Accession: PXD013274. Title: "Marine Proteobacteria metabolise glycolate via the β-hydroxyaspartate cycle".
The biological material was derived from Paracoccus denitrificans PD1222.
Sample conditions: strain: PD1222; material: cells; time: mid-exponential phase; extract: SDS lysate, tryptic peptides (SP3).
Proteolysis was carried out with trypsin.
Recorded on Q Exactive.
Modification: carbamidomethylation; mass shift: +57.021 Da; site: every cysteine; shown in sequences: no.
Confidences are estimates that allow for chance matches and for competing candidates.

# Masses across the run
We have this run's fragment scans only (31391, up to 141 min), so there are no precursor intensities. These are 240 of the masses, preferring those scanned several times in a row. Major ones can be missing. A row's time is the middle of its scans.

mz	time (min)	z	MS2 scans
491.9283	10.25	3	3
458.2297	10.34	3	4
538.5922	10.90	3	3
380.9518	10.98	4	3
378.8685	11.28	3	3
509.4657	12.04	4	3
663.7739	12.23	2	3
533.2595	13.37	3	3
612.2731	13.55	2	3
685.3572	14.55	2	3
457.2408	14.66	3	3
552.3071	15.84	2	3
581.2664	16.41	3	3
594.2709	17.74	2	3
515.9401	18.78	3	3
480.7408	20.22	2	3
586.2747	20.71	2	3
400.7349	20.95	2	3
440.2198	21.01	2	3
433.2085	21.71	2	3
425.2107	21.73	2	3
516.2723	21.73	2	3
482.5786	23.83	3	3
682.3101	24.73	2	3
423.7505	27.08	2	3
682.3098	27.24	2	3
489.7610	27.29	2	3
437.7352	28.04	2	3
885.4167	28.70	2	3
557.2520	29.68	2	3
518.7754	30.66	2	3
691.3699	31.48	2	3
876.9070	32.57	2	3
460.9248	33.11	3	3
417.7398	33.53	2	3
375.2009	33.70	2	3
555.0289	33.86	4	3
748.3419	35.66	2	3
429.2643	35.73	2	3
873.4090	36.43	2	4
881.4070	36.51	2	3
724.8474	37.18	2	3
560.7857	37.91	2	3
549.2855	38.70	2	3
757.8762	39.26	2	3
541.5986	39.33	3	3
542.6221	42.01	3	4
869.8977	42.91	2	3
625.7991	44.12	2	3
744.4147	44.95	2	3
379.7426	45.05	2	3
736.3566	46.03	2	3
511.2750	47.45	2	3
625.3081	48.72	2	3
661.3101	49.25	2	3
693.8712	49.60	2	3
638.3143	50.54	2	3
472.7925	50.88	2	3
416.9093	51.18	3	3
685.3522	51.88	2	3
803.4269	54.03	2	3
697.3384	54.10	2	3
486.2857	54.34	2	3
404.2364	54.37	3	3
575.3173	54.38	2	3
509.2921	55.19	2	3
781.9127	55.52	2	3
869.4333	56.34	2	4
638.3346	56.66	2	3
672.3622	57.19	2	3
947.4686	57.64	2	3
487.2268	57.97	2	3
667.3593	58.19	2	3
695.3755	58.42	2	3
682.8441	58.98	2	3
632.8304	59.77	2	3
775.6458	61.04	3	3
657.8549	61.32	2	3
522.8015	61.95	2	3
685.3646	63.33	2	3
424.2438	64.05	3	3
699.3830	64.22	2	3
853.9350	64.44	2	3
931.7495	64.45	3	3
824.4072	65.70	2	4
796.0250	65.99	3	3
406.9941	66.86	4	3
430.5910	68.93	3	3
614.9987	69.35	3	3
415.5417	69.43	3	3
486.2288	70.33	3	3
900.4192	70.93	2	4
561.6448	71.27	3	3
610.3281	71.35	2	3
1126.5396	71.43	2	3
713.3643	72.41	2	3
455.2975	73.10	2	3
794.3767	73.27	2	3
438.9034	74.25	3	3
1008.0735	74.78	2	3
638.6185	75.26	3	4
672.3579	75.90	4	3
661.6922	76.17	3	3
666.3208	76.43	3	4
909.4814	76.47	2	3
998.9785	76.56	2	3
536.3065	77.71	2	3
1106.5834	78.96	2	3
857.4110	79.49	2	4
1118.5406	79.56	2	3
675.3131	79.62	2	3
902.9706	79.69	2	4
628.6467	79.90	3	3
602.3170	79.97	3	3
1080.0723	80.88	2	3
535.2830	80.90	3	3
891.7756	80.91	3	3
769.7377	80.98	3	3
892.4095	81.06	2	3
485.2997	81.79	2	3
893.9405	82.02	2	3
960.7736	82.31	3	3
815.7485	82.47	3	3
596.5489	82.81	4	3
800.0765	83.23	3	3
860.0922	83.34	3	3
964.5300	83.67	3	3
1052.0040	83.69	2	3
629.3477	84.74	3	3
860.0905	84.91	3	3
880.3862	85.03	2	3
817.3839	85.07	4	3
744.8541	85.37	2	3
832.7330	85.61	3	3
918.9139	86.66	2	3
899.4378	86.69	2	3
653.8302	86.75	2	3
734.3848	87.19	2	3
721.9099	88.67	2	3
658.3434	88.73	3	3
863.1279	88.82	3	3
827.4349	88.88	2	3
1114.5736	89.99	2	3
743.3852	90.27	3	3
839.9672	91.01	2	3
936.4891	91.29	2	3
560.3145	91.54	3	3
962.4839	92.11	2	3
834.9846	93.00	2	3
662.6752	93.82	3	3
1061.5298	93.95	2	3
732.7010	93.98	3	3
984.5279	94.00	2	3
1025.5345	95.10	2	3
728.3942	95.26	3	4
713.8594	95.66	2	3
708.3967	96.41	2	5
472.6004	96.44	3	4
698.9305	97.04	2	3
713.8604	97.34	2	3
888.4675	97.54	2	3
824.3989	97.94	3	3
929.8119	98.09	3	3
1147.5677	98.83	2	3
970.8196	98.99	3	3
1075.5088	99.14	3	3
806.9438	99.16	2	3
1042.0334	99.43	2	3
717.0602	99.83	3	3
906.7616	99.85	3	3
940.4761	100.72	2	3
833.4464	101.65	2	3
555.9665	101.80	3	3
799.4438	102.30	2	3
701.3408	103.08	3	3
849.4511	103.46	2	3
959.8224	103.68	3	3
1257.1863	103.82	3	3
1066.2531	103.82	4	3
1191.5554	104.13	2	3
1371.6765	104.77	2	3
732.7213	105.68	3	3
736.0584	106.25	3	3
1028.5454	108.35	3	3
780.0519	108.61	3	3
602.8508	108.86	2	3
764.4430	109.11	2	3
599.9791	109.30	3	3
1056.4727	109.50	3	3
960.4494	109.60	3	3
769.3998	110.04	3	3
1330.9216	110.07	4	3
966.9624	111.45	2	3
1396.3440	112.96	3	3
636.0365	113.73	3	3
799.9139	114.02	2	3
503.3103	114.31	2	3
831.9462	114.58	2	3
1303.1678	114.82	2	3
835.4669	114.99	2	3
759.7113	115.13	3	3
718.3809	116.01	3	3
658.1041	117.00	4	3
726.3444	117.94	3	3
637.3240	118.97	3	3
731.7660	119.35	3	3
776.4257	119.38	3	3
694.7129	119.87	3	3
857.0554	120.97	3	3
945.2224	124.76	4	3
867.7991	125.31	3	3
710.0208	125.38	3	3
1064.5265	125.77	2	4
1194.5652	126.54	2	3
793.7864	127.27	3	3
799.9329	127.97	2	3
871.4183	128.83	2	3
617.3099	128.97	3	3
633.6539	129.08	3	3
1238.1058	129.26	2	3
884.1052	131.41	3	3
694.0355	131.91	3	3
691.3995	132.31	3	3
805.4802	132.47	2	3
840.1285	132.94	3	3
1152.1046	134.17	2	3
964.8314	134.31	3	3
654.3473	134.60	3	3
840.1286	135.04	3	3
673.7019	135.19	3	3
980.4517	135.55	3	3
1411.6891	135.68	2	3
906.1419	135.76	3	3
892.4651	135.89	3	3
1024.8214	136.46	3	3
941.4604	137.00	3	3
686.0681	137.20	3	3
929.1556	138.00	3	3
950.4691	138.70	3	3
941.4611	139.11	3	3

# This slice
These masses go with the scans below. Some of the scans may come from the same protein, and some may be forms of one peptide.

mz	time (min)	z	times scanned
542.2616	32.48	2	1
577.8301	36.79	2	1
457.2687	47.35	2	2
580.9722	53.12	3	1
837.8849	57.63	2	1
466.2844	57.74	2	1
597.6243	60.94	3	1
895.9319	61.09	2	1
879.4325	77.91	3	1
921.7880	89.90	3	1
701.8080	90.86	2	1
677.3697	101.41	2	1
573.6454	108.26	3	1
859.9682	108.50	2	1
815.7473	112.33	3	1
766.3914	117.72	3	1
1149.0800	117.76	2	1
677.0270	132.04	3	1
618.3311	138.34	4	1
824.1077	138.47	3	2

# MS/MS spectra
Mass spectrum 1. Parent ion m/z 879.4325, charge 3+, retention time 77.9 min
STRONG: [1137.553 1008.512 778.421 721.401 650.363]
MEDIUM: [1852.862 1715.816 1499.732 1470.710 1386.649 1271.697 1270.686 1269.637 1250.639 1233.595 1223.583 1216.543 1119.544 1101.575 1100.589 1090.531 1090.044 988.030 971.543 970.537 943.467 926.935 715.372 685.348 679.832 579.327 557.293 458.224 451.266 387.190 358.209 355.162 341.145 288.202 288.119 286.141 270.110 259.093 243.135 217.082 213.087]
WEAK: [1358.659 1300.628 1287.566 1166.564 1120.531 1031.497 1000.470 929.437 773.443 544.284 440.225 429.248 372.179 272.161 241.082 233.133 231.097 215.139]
Sequence: VADTAVQVHGGMGYIEETGAAQYLR
Estimated probability: 99%
Other candidates: n/a
Source protein: 3-methylmercaptopropionyl-CoA dehydrogenase (Pden_0434, A1AZ54)
Identified fragments:
288.202 y2
451.266 y3
579.327 y4
650.363 y5
721.401 y6
778.421 y7
1008.512 y9
1137.553 y10
1250.639 y11
1470.710 y13
1715.816 y16
1852.862 y17
926.935 y17++
1090.044 y20++
1233.595 y23++
286.141 b3
387.190 b4
458.224 b5
557.293 b6
685.348 b7
1166.564 b12
1223.583 b13
1386.649 b14
1499.732 b15
1119.544 y10-H2O
1120.531 y10-NH3
1031.497 y19-H2O++
1358.659 a14
213.087 int ET-H2O
215.139 int IE-CO
217.082 int DT
231.097 int ET
241.082 int EE-H2O
243.135 int IE
259.093 int EE
270.110 int ADT-H2O
272.161 int TAV
288.119 int ADT
372.179 int IEE

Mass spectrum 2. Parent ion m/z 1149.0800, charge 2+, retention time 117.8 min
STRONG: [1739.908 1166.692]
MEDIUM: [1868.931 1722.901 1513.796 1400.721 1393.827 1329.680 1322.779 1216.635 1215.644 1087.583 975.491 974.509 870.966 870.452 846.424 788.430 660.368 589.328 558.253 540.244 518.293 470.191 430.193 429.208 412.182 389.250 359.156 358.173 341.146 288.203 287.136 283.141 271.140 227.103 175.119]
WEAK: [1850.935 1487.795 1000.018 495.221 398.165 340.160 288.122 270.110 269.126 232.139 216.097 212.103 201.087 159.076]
Sequence: AAQSAEPELANQLWQAAETLR
Estimated probability: 99%
Other candidates: n/a
Source protein: 3-methylmercaptopropionyl-CoA dehydrogenase (Pden_0434, A1AZ54)
Identified fragments:
175.119 y1
288.203 y2
389.250 y3
518.293 y4
589.328 y5
660.368 y6
788.430 y7
974.509 y8
1087.583 y9
1215.644 y10
1329.680 y11
1400.721 y12
1513.796 y13
1739.908 y15
870.452 y15++
1868.931 y16
271.140 b3
358.173 b4
429.208 b5
558.253 b6
1722.901 y15-NH3
1850.935 y16-H2O
340.160 b4-H2O
341.146 b4-NH3
412.182 b5-NH3
540.244 b6-H2O
159.076 int SA
201.087 int AE
216.097 int QS
227.103 int EP
269.126 int AQS-H2O
287.136 int AQS

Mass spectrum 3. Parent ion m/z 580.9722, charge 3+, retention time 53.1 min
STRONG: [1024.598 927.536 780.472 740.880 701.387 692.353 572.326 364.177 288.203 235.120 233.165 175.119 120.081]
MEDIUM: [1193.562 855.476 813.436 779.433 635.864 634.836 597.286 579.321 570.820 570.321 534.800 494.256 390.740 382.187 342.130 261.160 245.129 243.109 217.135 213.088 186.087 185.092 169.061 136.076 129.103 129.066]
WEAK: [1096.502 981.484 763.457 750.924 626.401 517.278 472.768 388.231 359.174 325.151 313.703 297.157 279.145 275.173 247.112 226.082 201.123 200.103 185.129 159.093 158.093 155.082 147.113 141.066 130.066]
Sequence: FIPDEAGRPGIANDLR
Estimated probability: 99%
Other candidates: n/a
Source protein: 3-methylmercaptopropionyl-CoA dehydrogenase (Pden_0434, A1AZ54)
Identified fragments:
175.119 y1
288.203 y2
517.278 y4
855.476 y8
534.800 y10++
570.321 y11++
634.836 y12++
692.353 y13++
740.880 y14++
494.256 y14+++
261.160 b2
158.093 y1-NH3
233.165 a2
342.130 int PDE
120.081 imm(F)
570.820 y11++ M+1

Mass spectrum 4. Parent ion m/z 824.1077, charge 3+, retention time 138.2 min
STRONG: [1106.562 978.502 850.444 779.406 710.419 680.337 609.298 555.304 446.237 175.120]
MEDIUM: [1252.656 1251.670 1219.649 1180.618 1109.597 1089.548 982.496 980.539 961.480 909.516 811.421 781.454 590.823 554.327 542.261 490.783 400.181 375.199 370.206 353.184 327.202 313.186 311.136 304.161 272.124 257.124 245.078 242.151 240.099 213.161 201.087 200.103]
Sequence: LGVGVQGVAQAEAALQQAVAYAAER
Estimated probability: 99%
Other candidates: n/a
Source protein: 3-methylmercaptopropionyl-CoA dehydrogenase (Pden_0434, A1AZ54)
Identified fragments:
175.120 y1
304.161 y2
375.199 y3
446.237 y4
609.298 y5
680.337 y6
779.406 y7
850.444 y8
978.502 y9
1106.562 y10
1219.649 y11
327.202 b4
554.327 b6
710.419 b8
781.454 b9
909.516 b10
980.539 b11
1109.597 b12
1180.618 b13
1251.670 b14
961.480 y9-NH3
1089.548 y10-NH3
200.103 int AQ
201.087 int AE
242.151 int LQ
257.124 int QQ
272.124 int AEA
313.186 int ALQ
370.206 int LQQ
400.181 int AQAE

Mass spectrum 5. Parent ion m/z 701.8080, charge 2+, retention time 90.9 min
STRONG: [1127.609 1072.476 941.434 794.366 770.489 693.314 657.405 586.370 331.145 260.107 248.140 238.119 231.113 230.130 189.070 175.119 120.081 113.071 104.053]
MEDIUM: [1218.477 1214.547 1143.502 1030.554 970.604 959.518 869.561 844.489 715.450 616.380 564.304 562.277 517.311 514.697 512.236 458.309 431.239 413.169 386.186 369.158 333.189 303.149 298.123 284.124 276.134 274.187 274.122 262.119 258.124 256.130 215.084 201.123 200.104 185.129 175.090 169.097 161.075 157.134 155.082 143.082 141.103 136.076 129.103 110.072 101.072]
Sequence: GMAAMFTMMNAAR
Estimated probability: 99%
Other candidates: n/a
Source protein: 3-methylmercaptopropionyl-CoA dehydrogenase (Pden_0434, A1AZ54)
Identified fragments:
175.119 y1
431.239 y4
562.277 y5
693.314 y6
794.366 y7
941.434 y8
1072.476 y9
1143.502 y10
1214.547 y11
189.070 b2
260.107 b3
331.145 b4
161.075 a2
303.149 a4
274.122 int MAA
104.053 imm(M)
120.081 imm(F)
Apparently also in the isolation window: QFPADEVVALASR, 2+, precursor 701.87. Ions: b2 276.134, y3 333.189, y5 517.311, y6 616.380, y7 715.450, y8 844.489, y9 959.518, y10 1030.554, y11 1127.609

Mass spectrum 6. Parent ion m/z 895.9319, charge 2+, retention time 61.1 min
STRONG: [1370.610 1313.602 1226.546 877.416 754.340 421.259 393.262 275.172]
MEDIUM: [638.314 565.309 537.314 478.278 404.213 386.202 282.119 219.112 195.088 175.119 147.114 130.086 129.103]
Sequence: LGIHGSPTCVMSFEGAK
Estimated probability: 99%
Other candidates: n/a
Source protein: 3-methylmercaptopropionyl-CoA dehydrogenase (Pden_0434, A1AZ54)
Identified fragments:
147.114 y1
275.172 y3
404.213 y4
638.314 y6
1226.546 y11
1313.602 y12
1370.610 y13
754.340 y14++
421.259 b4
478.278 b5
565.309 b6
129.103 y1-H2O
130.086 y1-NH3
386.202 y4-H2O
393.262 a4
537.314 a6
195.088 int HG
282.119 int HGS

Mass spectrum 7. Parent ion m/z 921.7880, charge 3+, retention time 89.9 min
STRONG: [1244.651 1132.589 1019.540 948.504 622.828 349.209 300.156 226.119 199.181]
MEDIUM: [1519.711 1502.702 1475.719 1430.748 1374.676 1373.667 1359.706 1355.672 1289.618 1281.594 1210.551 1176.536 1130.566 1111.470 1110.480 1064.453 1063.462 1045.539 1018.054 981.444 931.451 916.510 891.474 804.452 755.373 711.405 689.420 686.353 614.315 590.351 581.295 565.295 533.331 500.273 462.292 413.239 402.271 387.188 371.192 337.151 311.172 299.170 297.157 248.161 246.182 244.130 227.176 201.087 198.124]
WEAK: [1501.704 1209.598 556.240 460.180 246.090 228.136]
Sequence: LISGEWSGTMNLTEPQAGSDVGALTTK
Estimated probability: 99%
Other candidates: n/a
Source protein: 3-methylmercaptopropionyl-CoA dehydrogenase (Pden_0434, A1AZ54)
Identified fragments:
248.161 y2
349.209 y3
462.292 y4
533.331 y5
590.351 y6
689.420 y7
804.452 y8
891.474 y9
948.504 y10
1019.540 y11
1244.651 y13
622.828 y13++
227.176 b2
500.273 b5
686.353 b6
931.451 b9
1176.536 b11
1289.618 b12
1519.711 b14
1130.566 y12-NH3
565.295 y12-H2O++
614.315 y13-NH3++
1355.672 y14-H2O
755.373 b7-H2O
1501.704 b14-H2O
1502.702 b14-NH3
199.181 a2
198.124 int PQ-CO
226.119 int PQ
228.136 int NL
246.090 int MN
297.157 int PQA
387.188 int ISGE
460.180 int SGEW
556.240 int PQAGSD

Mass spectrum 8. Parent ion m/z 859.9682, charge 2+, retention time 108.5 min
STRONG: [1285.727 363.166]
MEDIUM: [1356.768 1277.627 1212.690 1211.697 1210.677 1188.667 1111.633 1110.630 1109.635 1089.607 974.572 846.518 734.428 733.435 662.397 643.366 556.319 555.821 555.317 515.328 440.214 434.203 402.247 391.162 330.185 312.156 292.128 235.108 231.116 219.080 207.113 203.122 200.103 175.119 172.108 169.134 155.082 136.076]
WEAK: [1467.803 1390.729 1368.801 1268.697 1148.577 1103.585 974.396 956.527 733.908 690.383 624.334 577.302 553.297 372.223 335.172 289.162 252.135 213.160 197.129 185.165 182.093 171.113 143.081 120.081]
Sequence: AYQAPVDQIAFILNR
Estimated probability: 99%
Other candidates: n/a
Source protein: 3-methylmercaptopropionyl-CoA dehydrogenase (Pden_0434, A1AZ54)
Identified fragments:
175.119 y1
289.162 y2
402.247 y3
515.328 y4
662.397 y5
733.435 y6
846.518 y7
974.572 y8
1089.607 y9
1188.667 y10
1285.727 y11
643.366 y11++
1356.768 y12
235.108 b2
363.166 b3
434.203 b4
1268.697 y11-NH3
1467.803 y13-NH3
733.908 y13-H2O++
207.113 a2
335.172 a3
169.134 int PV-CO
172.108 int QA-CO
197.129 int PV
200.103 int QA
292.128 int YQ
312.156 int PVD
440.214 int PVDQ
553.297 int PVDQI
624.334 int PVDQIA
120.081 imm(F)
136.076 imm(Y)

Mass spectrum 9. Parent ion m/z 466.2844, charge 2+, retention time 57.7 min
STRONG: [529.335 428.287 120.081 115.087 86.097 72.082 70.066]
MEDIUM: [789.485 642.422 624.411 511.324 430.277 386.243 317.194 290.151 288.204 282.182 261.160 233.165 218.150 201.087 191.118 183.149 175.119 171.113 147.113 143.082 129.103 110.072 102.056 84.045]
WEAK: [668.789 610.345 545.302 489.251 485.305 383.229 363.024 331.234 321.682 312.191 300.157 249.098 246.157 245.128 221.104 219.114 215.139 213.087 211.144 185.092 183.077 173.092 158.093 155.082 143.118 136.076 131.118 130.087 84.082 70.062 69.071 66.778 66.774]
Sequence: AAFLTPIAK
Estimated probability: 99%
Other candidates: n/a
Source protein: 3-methylmercaptopropionyl-CoA dehydrogenase (Pden_0434, A1AZ54)
Identified fragments:
147.113 y1
218.150 y2
331.234 y3
428.287 y4
529.335 y5
642.422 y6
789.485 y7
143.082 b2
290.151 b3
129.103 y1-H2O
130.087 y1-NH3
511.324 y5-H2O
624.411 y6-H2O
386.243 y7-H2O++
115.087 a2
183.149 int PI-CO
191.118 int AF-CO
211.144 int PI
215.139 int LT
219.114 int AF
233.165 int FL-CO
261.160 int FL
282.182 int PIA
312.191 int LTP
383.229 int TPIA
70.066 imm(P)
84.082 imm(K-NH3)
86.097 imm(L/I)
120.081 imm(F)

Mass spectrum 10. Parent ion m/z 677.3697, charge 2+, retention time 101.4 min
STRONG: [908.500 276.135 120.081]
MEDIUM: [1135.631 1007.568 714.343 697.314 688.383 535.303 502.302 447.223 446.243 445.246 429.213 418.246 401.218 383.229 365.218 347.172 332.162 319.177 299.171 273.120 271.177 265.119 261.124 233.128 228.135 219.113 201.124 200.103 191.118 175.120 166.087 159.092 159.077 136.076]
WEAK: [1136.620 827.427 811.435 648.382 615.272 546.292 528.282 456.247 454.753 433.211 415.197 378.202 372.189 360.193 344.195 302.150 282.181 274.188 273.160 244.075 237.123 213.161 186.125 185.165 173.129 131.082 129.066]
Sequence: FAGAVPYLAAFAR
Estimated probability: 99%
Other candidates: n/a
Source protein: 3-methylmercaptopropionyl-CoA dehydrogenase (Pden_0434, A1AZ54)
Identified fragments:
175.120 y1
535.303 y5
648.382 y6
908.500 y8
454.753 y8++
1007.568 y9
1135.631 y11
219.113 b2
276.135 b3
347.172 b4
446.243 b5
191.118 a2
319.177 a4
418.246 a5
129.066 int AG
200.103 int AGA
228.135 int GAV
233.128 int PY-CO
261.124 int PY
299.171 int AGAV
360.193 int VPY
445.246 int PYLA
120.081 imm(F)
136.076 imm(Y)

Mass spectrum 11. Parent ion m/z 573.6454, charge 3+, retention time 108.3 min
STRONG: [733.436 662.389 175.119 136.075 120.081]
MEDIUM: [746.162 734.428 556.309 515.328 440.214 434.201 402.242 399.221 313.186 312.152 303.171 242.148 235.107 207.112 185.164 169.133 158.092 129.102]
The same neutral mass as scan 8, at another charge and at about the same time. Recurring here: that scan's b2, b4, y1, y3, y4, y5 and y6.
Sequence: AYQAPVDQIAFILNR
Estimated probability: 99%
Other candidates: n/a
Source protein: 3-methylmercaptopropionyl-CoA dehydrogenase (Pden_0434, A1AZ54)
Identified fragments:
175.119 y1
402.242 y3
515.328 y4
662.389 y5
733.436 y6
235.107 b2
434.201 b4
158.092 y1-NH3
207.112 a2
242.148 int QI
312.152 int PVD
313.186 int QIA
440.214 int PVDQ
120.081 imm(F)
136.075 imm(Y)

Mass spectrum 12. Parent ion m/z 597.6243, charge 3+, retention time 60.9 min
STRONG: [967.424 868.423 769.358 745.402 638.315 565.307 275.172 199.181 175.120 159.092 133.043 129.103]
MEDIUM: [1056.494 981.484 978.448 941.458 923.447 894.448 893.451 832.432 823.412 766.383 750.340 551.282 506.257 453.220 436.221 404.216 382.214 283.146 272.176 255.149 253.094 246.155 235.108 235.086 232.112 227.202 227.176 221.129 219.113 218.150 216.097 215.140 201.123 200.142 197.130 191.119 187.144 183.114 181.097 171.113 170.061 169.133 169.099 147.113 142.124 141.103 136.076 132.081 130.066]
Same neutral mass as scan 6, in a different charge state and at about the same time. The peaks in common include scan 6's b6, y1, y3, y4 and y6.
Sequence: LGIHGSPTCVMSFEGAK
Estimated probability: 99%
Other candidates: n/a
Source protein: 3-methylmercaptopropionyl-CoA dehydrogenase (Pden_0434, A1AZ54)
Identified fragments:
147.113 y1
218.150 y2
275.172 y3
404.216 y4
551.282 y5
638.315 y6
769.358 y7
868.423 y8
171.113 b2
565.307 b6
382.214 b8++
923.447 b9
129.103 y1-H2O
200.142 y2-H2O
201.123 y2-NH3
745.402 b8-H2O
453.220 b9-H2O++
133.043 imm(C(cam))

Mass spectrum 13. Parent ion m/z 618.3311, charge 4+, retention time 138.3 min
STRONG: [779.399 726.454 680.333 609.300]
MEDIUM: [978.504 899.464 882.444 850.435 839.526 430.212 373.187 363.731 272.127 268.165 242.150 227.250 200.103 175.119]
Same neutral mass as scan 4, at another charge and at about the same time. Recurring here: scan 4's y1, y5, y6, y7, y8 and y9.
Sequence: LGVGVQGVAQAEAALQQAVAYAAER
Estimated probability: 90%
Other candidates: n/a
Source protein: 3-methylmercaptopropionyl-CoA dehydrogenase (Pden_0434, A1AZ54)
Identified fragments:
175.119 y1
609.300 y5
680.333 y6
779.399 y7
850.435 y8
978.504 y9
200.103 int AQ
242.150 int LQ

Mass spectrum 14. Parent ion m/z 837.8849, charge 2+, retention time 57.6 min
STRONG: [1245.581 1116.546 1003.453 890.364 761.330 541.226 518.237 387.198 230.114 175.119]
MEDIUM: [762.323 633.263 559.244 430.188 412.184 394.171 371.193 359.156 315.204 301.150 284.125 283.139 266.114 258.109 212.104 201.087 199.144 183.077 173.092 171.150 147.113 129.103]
Sequence: EATQELLEQDMPDR
Estimated probability: 99%
Other candidates: n/a
Source protein: 3-methylmercaptopropionyl-CoA dehydrogenase (Pden_0434, A1AZ54)
Identified fragments:
175.119 y1
387.198 y3
518.237 y4
633.263 y5
761.330 y6
890.364 y7
1003.453 y8
1116.546 y9
1245.581 y10
201.087 b2
430.188 b4
559.244 b5
183.077 b2-H2O
284.125 b3-H2O
412.184 b4-H2O
541.226 b5-H2O
173.092 a2
212.104 int TQ-H2O
230.114 int TQ
258.109 int QE
283.139 int ATQ-H2O
301.150 int ATQ
359.156 int TQE
371.193 int QEL

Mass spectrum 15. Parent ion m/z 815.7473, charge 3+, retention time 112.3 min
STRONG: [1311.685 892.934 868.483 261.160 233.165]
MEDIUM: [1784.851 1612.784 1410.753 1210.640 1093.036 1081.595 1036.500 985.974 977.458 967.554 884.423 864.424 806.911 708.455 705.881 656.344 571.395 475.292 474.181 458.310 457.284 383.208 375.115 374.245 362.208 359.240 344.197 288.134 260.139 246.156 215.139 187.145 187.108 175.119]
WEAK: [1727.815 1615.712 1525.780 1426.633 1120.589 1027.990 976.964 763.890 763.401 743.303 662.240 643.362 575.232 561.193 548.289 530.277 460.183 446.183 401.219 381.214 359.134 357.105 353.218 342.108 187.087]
Sequence: IFITWGDSDVTENVCHLVLAR
Estimated probability: 99%
Other candidates: n/a
Source protein: 3-methylmercaptopropionyl-CoA dehydrogenase (Pden_0434, A1AZ54)
Identified fragments:
175.119 y1
246.156 y2
359.240 y3
458.310 y4
571.395 y5
708.455 y6
868.483 y7
967.554 y8
1081.595 y9
1210.640 y10
1311.685 y11
656.344 y11++
1410.753 y12
705.881 y12++
1525.780 y13
763.401 y13++
806.911 y14++
864.424 y15++
1784.851 y16
892.934 y16++
985.974 y17++
1036.500 y18++
1093.036 y19++
261.160 b2
374.245 b3
475.292 b4
884.423 y16-NH3++
976.964 y17-H2O++
977.458 y17-NH3++
1027.990 y18-NH3++
457.284 b4-H2O
643.362 b5-H2O
233.165 a2
187.145 int IT-CO
215.139 int IT
260.139 int TW-CO
288.134 int TW
344.197 int FIT-H2O
359.134 int WGD
362.208 int FIT
375.115 int GDSD
383.208 int ITW-H2O
401.219 int ITW
460.183 int TWGD
548.289 int FITW

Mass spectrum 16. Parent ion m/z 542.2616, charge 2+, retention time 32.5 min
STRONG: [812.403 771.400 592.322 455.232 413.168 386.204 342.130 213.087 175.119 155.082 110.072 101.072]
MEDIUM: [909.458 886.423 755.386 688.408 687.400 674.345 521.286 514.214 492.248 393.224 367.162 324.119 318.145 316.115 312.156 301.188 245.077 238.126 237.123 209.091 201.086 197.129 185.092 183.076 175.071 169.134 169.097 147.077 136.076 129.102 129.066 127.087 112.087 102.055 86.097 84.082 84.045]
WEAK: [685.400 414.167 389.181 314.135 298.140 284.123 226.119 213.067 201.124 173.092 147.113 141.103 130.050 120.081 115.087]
Sequence: SSPGYAQAFR
Estimated probability: 90%
Other candidates: n/a
Source protein: 3-methylmercaptopropionyl-CoA dehydrogenase (Pden_0434, A1AZ54)
Identified fragments:
175.119 y1
393.224 y3
521.286 y4
592.322 y5
755.386 y6
812.403 y7
909.458 y8
455.232 y8++
175.071 b2
147.077 a2
318.145 int PGY
389.181 int PGYA
84.045 imm(Q-NH3)
101.072 imm(Q)
112.087 imm(R-NH3)
120.081 imm(F)
136.076 imm(Y)
Apparently also in the isolation window: VPDPAEVAER, 2+, precursor 541.78. Ions: b2 197.129, b3 312.156, y6 674.345, y7 771.400, y8 886.423

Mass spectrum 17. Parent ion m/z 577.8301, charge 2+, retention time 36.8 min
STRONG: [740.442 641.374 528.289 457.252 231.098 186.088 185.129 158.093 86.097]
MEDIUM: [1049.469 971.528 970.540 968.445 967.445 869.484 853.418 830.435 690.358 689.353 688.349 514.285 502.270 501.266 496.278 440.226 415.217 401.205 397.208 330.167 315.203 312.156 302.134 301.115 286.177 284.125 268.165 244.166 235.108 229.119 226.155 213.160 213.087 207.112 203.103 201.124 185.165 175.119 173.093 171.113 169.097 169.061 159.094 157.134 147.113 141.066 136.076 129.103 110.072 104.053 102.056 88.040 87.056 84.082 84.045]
Sequence: LATEVIAPANR
Estimated probability: 99%
Other candidates: n/a
Source protein: 3-methylmercaptopropionyl-CoA dehydrogenase (Pden_0434, A1AZ54)
Identified fragments:
175.119 y1
457.252 y4
528.289 y5
641.374 y6
740.442 y7
869.484 y8
970.540 y9
185.129 b2
286.177 b3
415.217 b4
514.285 b5
158.093 y1-NH3
440.226 y4-NH3
268.165 b3-H2O
397.208 b4-H2O
496.278 b5-H2O
157.134 a2
169.097 int AP
173.093 int AT
185.165 int VI-CO
186.088 int AN
201.124 int EV-CO
203.103 int TE-CO
213.087 int TE-H2O
213.160 int VI
229.119 int EV
231.098 int TE
284.125 int ATE-H2O
302.134 int ATE
312.156 int TEV-H2O
330.167 int TEV
401.205 int ATEV
84.045 imm(E-H2O)
86.097 imm(L/I)
87.056 imm(N)
102.056 imm(E)
159.094 y1-NH3 M+1

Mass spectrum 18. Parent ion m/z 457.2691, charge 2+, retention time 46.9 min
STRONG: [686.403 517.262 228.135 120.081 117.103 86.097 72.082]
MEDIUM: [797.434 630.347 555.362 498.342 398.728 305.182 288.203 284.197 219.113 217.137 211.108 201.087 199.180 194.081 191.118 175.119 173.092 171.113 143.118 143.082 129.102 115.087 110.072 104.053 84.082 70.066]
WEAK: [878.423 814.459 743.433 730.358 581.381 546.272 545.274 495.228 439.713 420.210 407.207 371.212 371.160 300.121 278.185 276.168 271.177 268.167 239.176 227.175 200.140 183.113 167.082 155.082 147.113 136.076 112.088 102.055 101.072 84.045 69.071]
Sequence: VQMGPIIR
Estimated probability: 99%
Other candidates: n/a
Source protein: 3-methylmercaptopropionyl-CoA dehydrogenase (Pden_0434, A1AZ54)
Identified fragments:
175.119 y1
288.203 y2
498.342 y4
555.362 y5
278.185 y5++
686.403 y6
814.459 y7
228.135 b2
271.177 y2-NH3
797.434 y7-NH3
211.108 b2-NH3
200.140 a2
155.082 int GP
199.180 int II-CO
227.175 int II
268.167 int GPI
70.066 imm(P)
72.082 imm(V)
84.045 imm(Q-NH3)
86.097 imm(L/I)
101.072 imm(Q)
104.053 imm(M)
112.088 imm(R-NH3)

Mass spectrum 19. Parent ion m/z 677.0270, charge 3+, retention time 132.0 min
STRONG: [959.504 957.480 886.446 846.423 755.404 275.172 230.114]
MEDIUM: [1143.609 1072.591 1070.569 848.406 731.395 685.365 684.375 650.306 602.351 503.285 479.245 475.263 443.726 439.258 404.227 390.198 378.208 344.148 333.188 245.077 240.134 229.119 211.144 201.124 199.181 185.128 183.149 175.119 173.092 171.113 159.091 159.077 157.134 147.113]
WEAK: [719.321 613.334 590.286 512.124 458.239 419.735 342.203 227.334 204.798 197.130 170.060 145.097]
Sequence: KLADGGAAAMALLDEVLDGAK
Estimated probability: 99%
Other candidates: n/a
Source protein: 3-methylmercaptopropionyl-CoA dehydrogenase (Pden_0434, A1AZ54)
Identified fragments:
147.113 y1
275.172 y3
390.198 y4
503.285 y5
602.351 y6
731.395 y7
846.423 y8
959.504 y9
1072.591 y10
613.334 b7
684.375 b8
755.404 b9
378.208 b9++
886.446 b10
443.726 b10++
957.480 b11
479.245 b11++
1070.569 b12
201.124 y2-NH3
157.134 int LA-CO
185.128 int LA
229.119 int LD
245.077 int DE
342.203 int LLD
344.148 int DEV

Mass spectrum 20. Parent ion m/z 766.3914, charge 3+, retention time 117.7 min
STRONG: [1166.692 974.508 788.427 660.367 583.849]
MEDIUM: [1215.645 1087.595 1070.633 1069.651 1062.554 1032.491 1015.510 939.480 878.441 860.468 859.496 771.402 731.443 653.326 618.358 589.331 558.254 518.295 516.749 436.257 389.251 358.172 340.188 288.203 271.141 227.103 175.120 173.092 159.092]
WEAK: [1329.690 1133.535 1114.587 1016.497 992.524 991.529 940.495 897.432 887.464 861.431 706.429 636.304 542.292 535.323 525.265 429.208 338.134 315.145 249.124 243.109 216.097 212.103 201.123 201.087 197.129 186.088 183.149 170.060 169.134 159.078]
Same neutral mass as scan 2, at another charge and at about the same time. Shared peaks include that scan's y4, y5, y6, y7, y8, y9, y10 and y11.
Sequence: AAQSAEPELANQLWQAAETLR
Estimated probability: 99%
Other candidates: n/a
Source protein: 3-methylmercaptopropionyl-CoA dehydrogenase (Pden_0434, A1AZ54)
Identified fragments:
175.120 y1
288.203 y2
389.251 y3
518.295 y4
589.331 y5
660.367 y6
788.427 y7
974.508 y8
1087.595 y9
1215.645 y10
1329.690 y11
271.141 b3
358.172 b4
429.208 b5
558.254 b6
897.432 b9
771.402 y7-NH3
159.078 int SA
186.088 int AN
201.087 int AE
216.097 int QS
227.103 int EP
243.109 int NQ
315.145 int WQ
340.188 int PEL
525.265 int PELAN
653.326 int PELANQ
159.092 imm(W)
Apparently also in the isolation window: TAIGTFGGSLAGVPPIQLAATVTR, 3+, precursor 766.76. Ions: b2 173.092, y6 618.358, y7 731.443, y8 859.496, y11 1166.692

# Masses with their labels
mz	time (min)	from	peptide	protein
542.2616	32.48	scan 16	SSPGYAQAFR	3-methylmercaptopropionyl-CoA dehydrogenase (A1AZ54)
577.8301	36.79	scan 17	LATEVIAPANR	3-methylmercaptopropionyl-CoA dehydrogenase (A1AZ54)
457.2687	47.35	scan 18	VQMGPIIR	3-methylmercaptopropionyl-CoA dehydrogenase (A1AZ54)
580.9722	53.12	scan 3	FIPDEAGRPGIANDLR	3-methylmercaptopropionyl-CoA dehydrogenase (A1AZ54)
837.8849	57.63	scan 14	EATQELLEQDMPDR	3-methylmercaptopropionyl-CoA dehydrogenase (A1AZ54)
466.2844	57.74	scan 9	AAFLTPIAK	3-methylmercaptopropionyl-CoA dehydrogenase (A1AZ54)
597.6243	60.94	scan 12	LGIHGSPTCVMSFEGAK	3-methylmercaptopropionyl-CoA dehydrogenase (A1AZ54)
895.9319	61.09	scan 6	LGIHGSPTCVMSFEGAK	3-methylmercaptopropionyl-CoA dehydrogenase (A1AZ54)
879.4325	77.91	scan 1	VADTAVQVHGGMGYIEETGAAQYLR	3-methylmercaptopropionyl-CoA dehydrogenase (A1AZ54)
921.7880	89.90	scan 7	LISGEWSGTMNLTEPQAGSDVGALTTK	3-methylmercaptopropionyl-CoA dehydrogenase (A1AZ54)
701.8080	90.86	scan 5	GMAAMFTMMNAAR	3-methylmercaptopropionyl-CoA dehydrogenase (A1AZ54)
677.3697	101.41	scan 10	FAGAVPYLAAFAR	3-methylmercaptopropionyl-CoA dehydrogenase (A1AZ54)
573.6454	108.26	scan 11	AYQAPVDQIAFILNR	3-methylmercaptopropionyl-CoA dehydrogenase (A1AZ54)
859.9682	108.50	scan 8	AYQAPVDQIAFILNR	3-methylmercaptopropionyl-CoA dehydrogenase (A1AZ54)
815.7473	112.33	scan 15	IFITWGDSDVTENVCHLVLAR	3-methylmercaptopropionyl-CoA dehydrogenase (A1AZ54)
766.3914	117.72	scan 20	AAQSAEPELANQLWQAAETLR	3-methylmercaptopropionyl-CoA dehydrogenase (A1AZ54)
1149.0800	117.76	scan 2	AAQSAEPELANQLWQAAETLR	3-methylmercaptopropionyl-CoA dehydrogenase (A1AZ54)
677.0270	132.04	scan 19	KLADGGAAAMALLDEVLDGAK	3-methylmercaptopropionyl-CoA dehydrogenase (A1AZ54)
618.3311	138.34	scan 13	LGVGVQGVAQAEAALQQAVAYAAER	3-methylmercaptopropionyl-CoA dehydrogenase (A1AZ54)
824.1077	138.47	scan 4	LGVGVQGVAQAEAALQQAVAYAAER	3-methylmercaptopropionyl-CoA dehydrogenase (A1AZ54)

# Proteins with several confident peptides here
- Scans 1, 2, 3, 4, 5, 6, 7, 8, 9, 10, 11, 12, 13, 14, 15, 16, 17, 18, 19 and 20: 16 peptides of 3-methylmercaptopropionyl-CoA dehydrogenase (Pden_0434, A1AZ54). These scans cover residues 2-16, 47-57, 73-82, 152-178, 194-214, 233-248, 256-272, 282-327, 371-379, 389-413 and 436-504 of its 563 residues.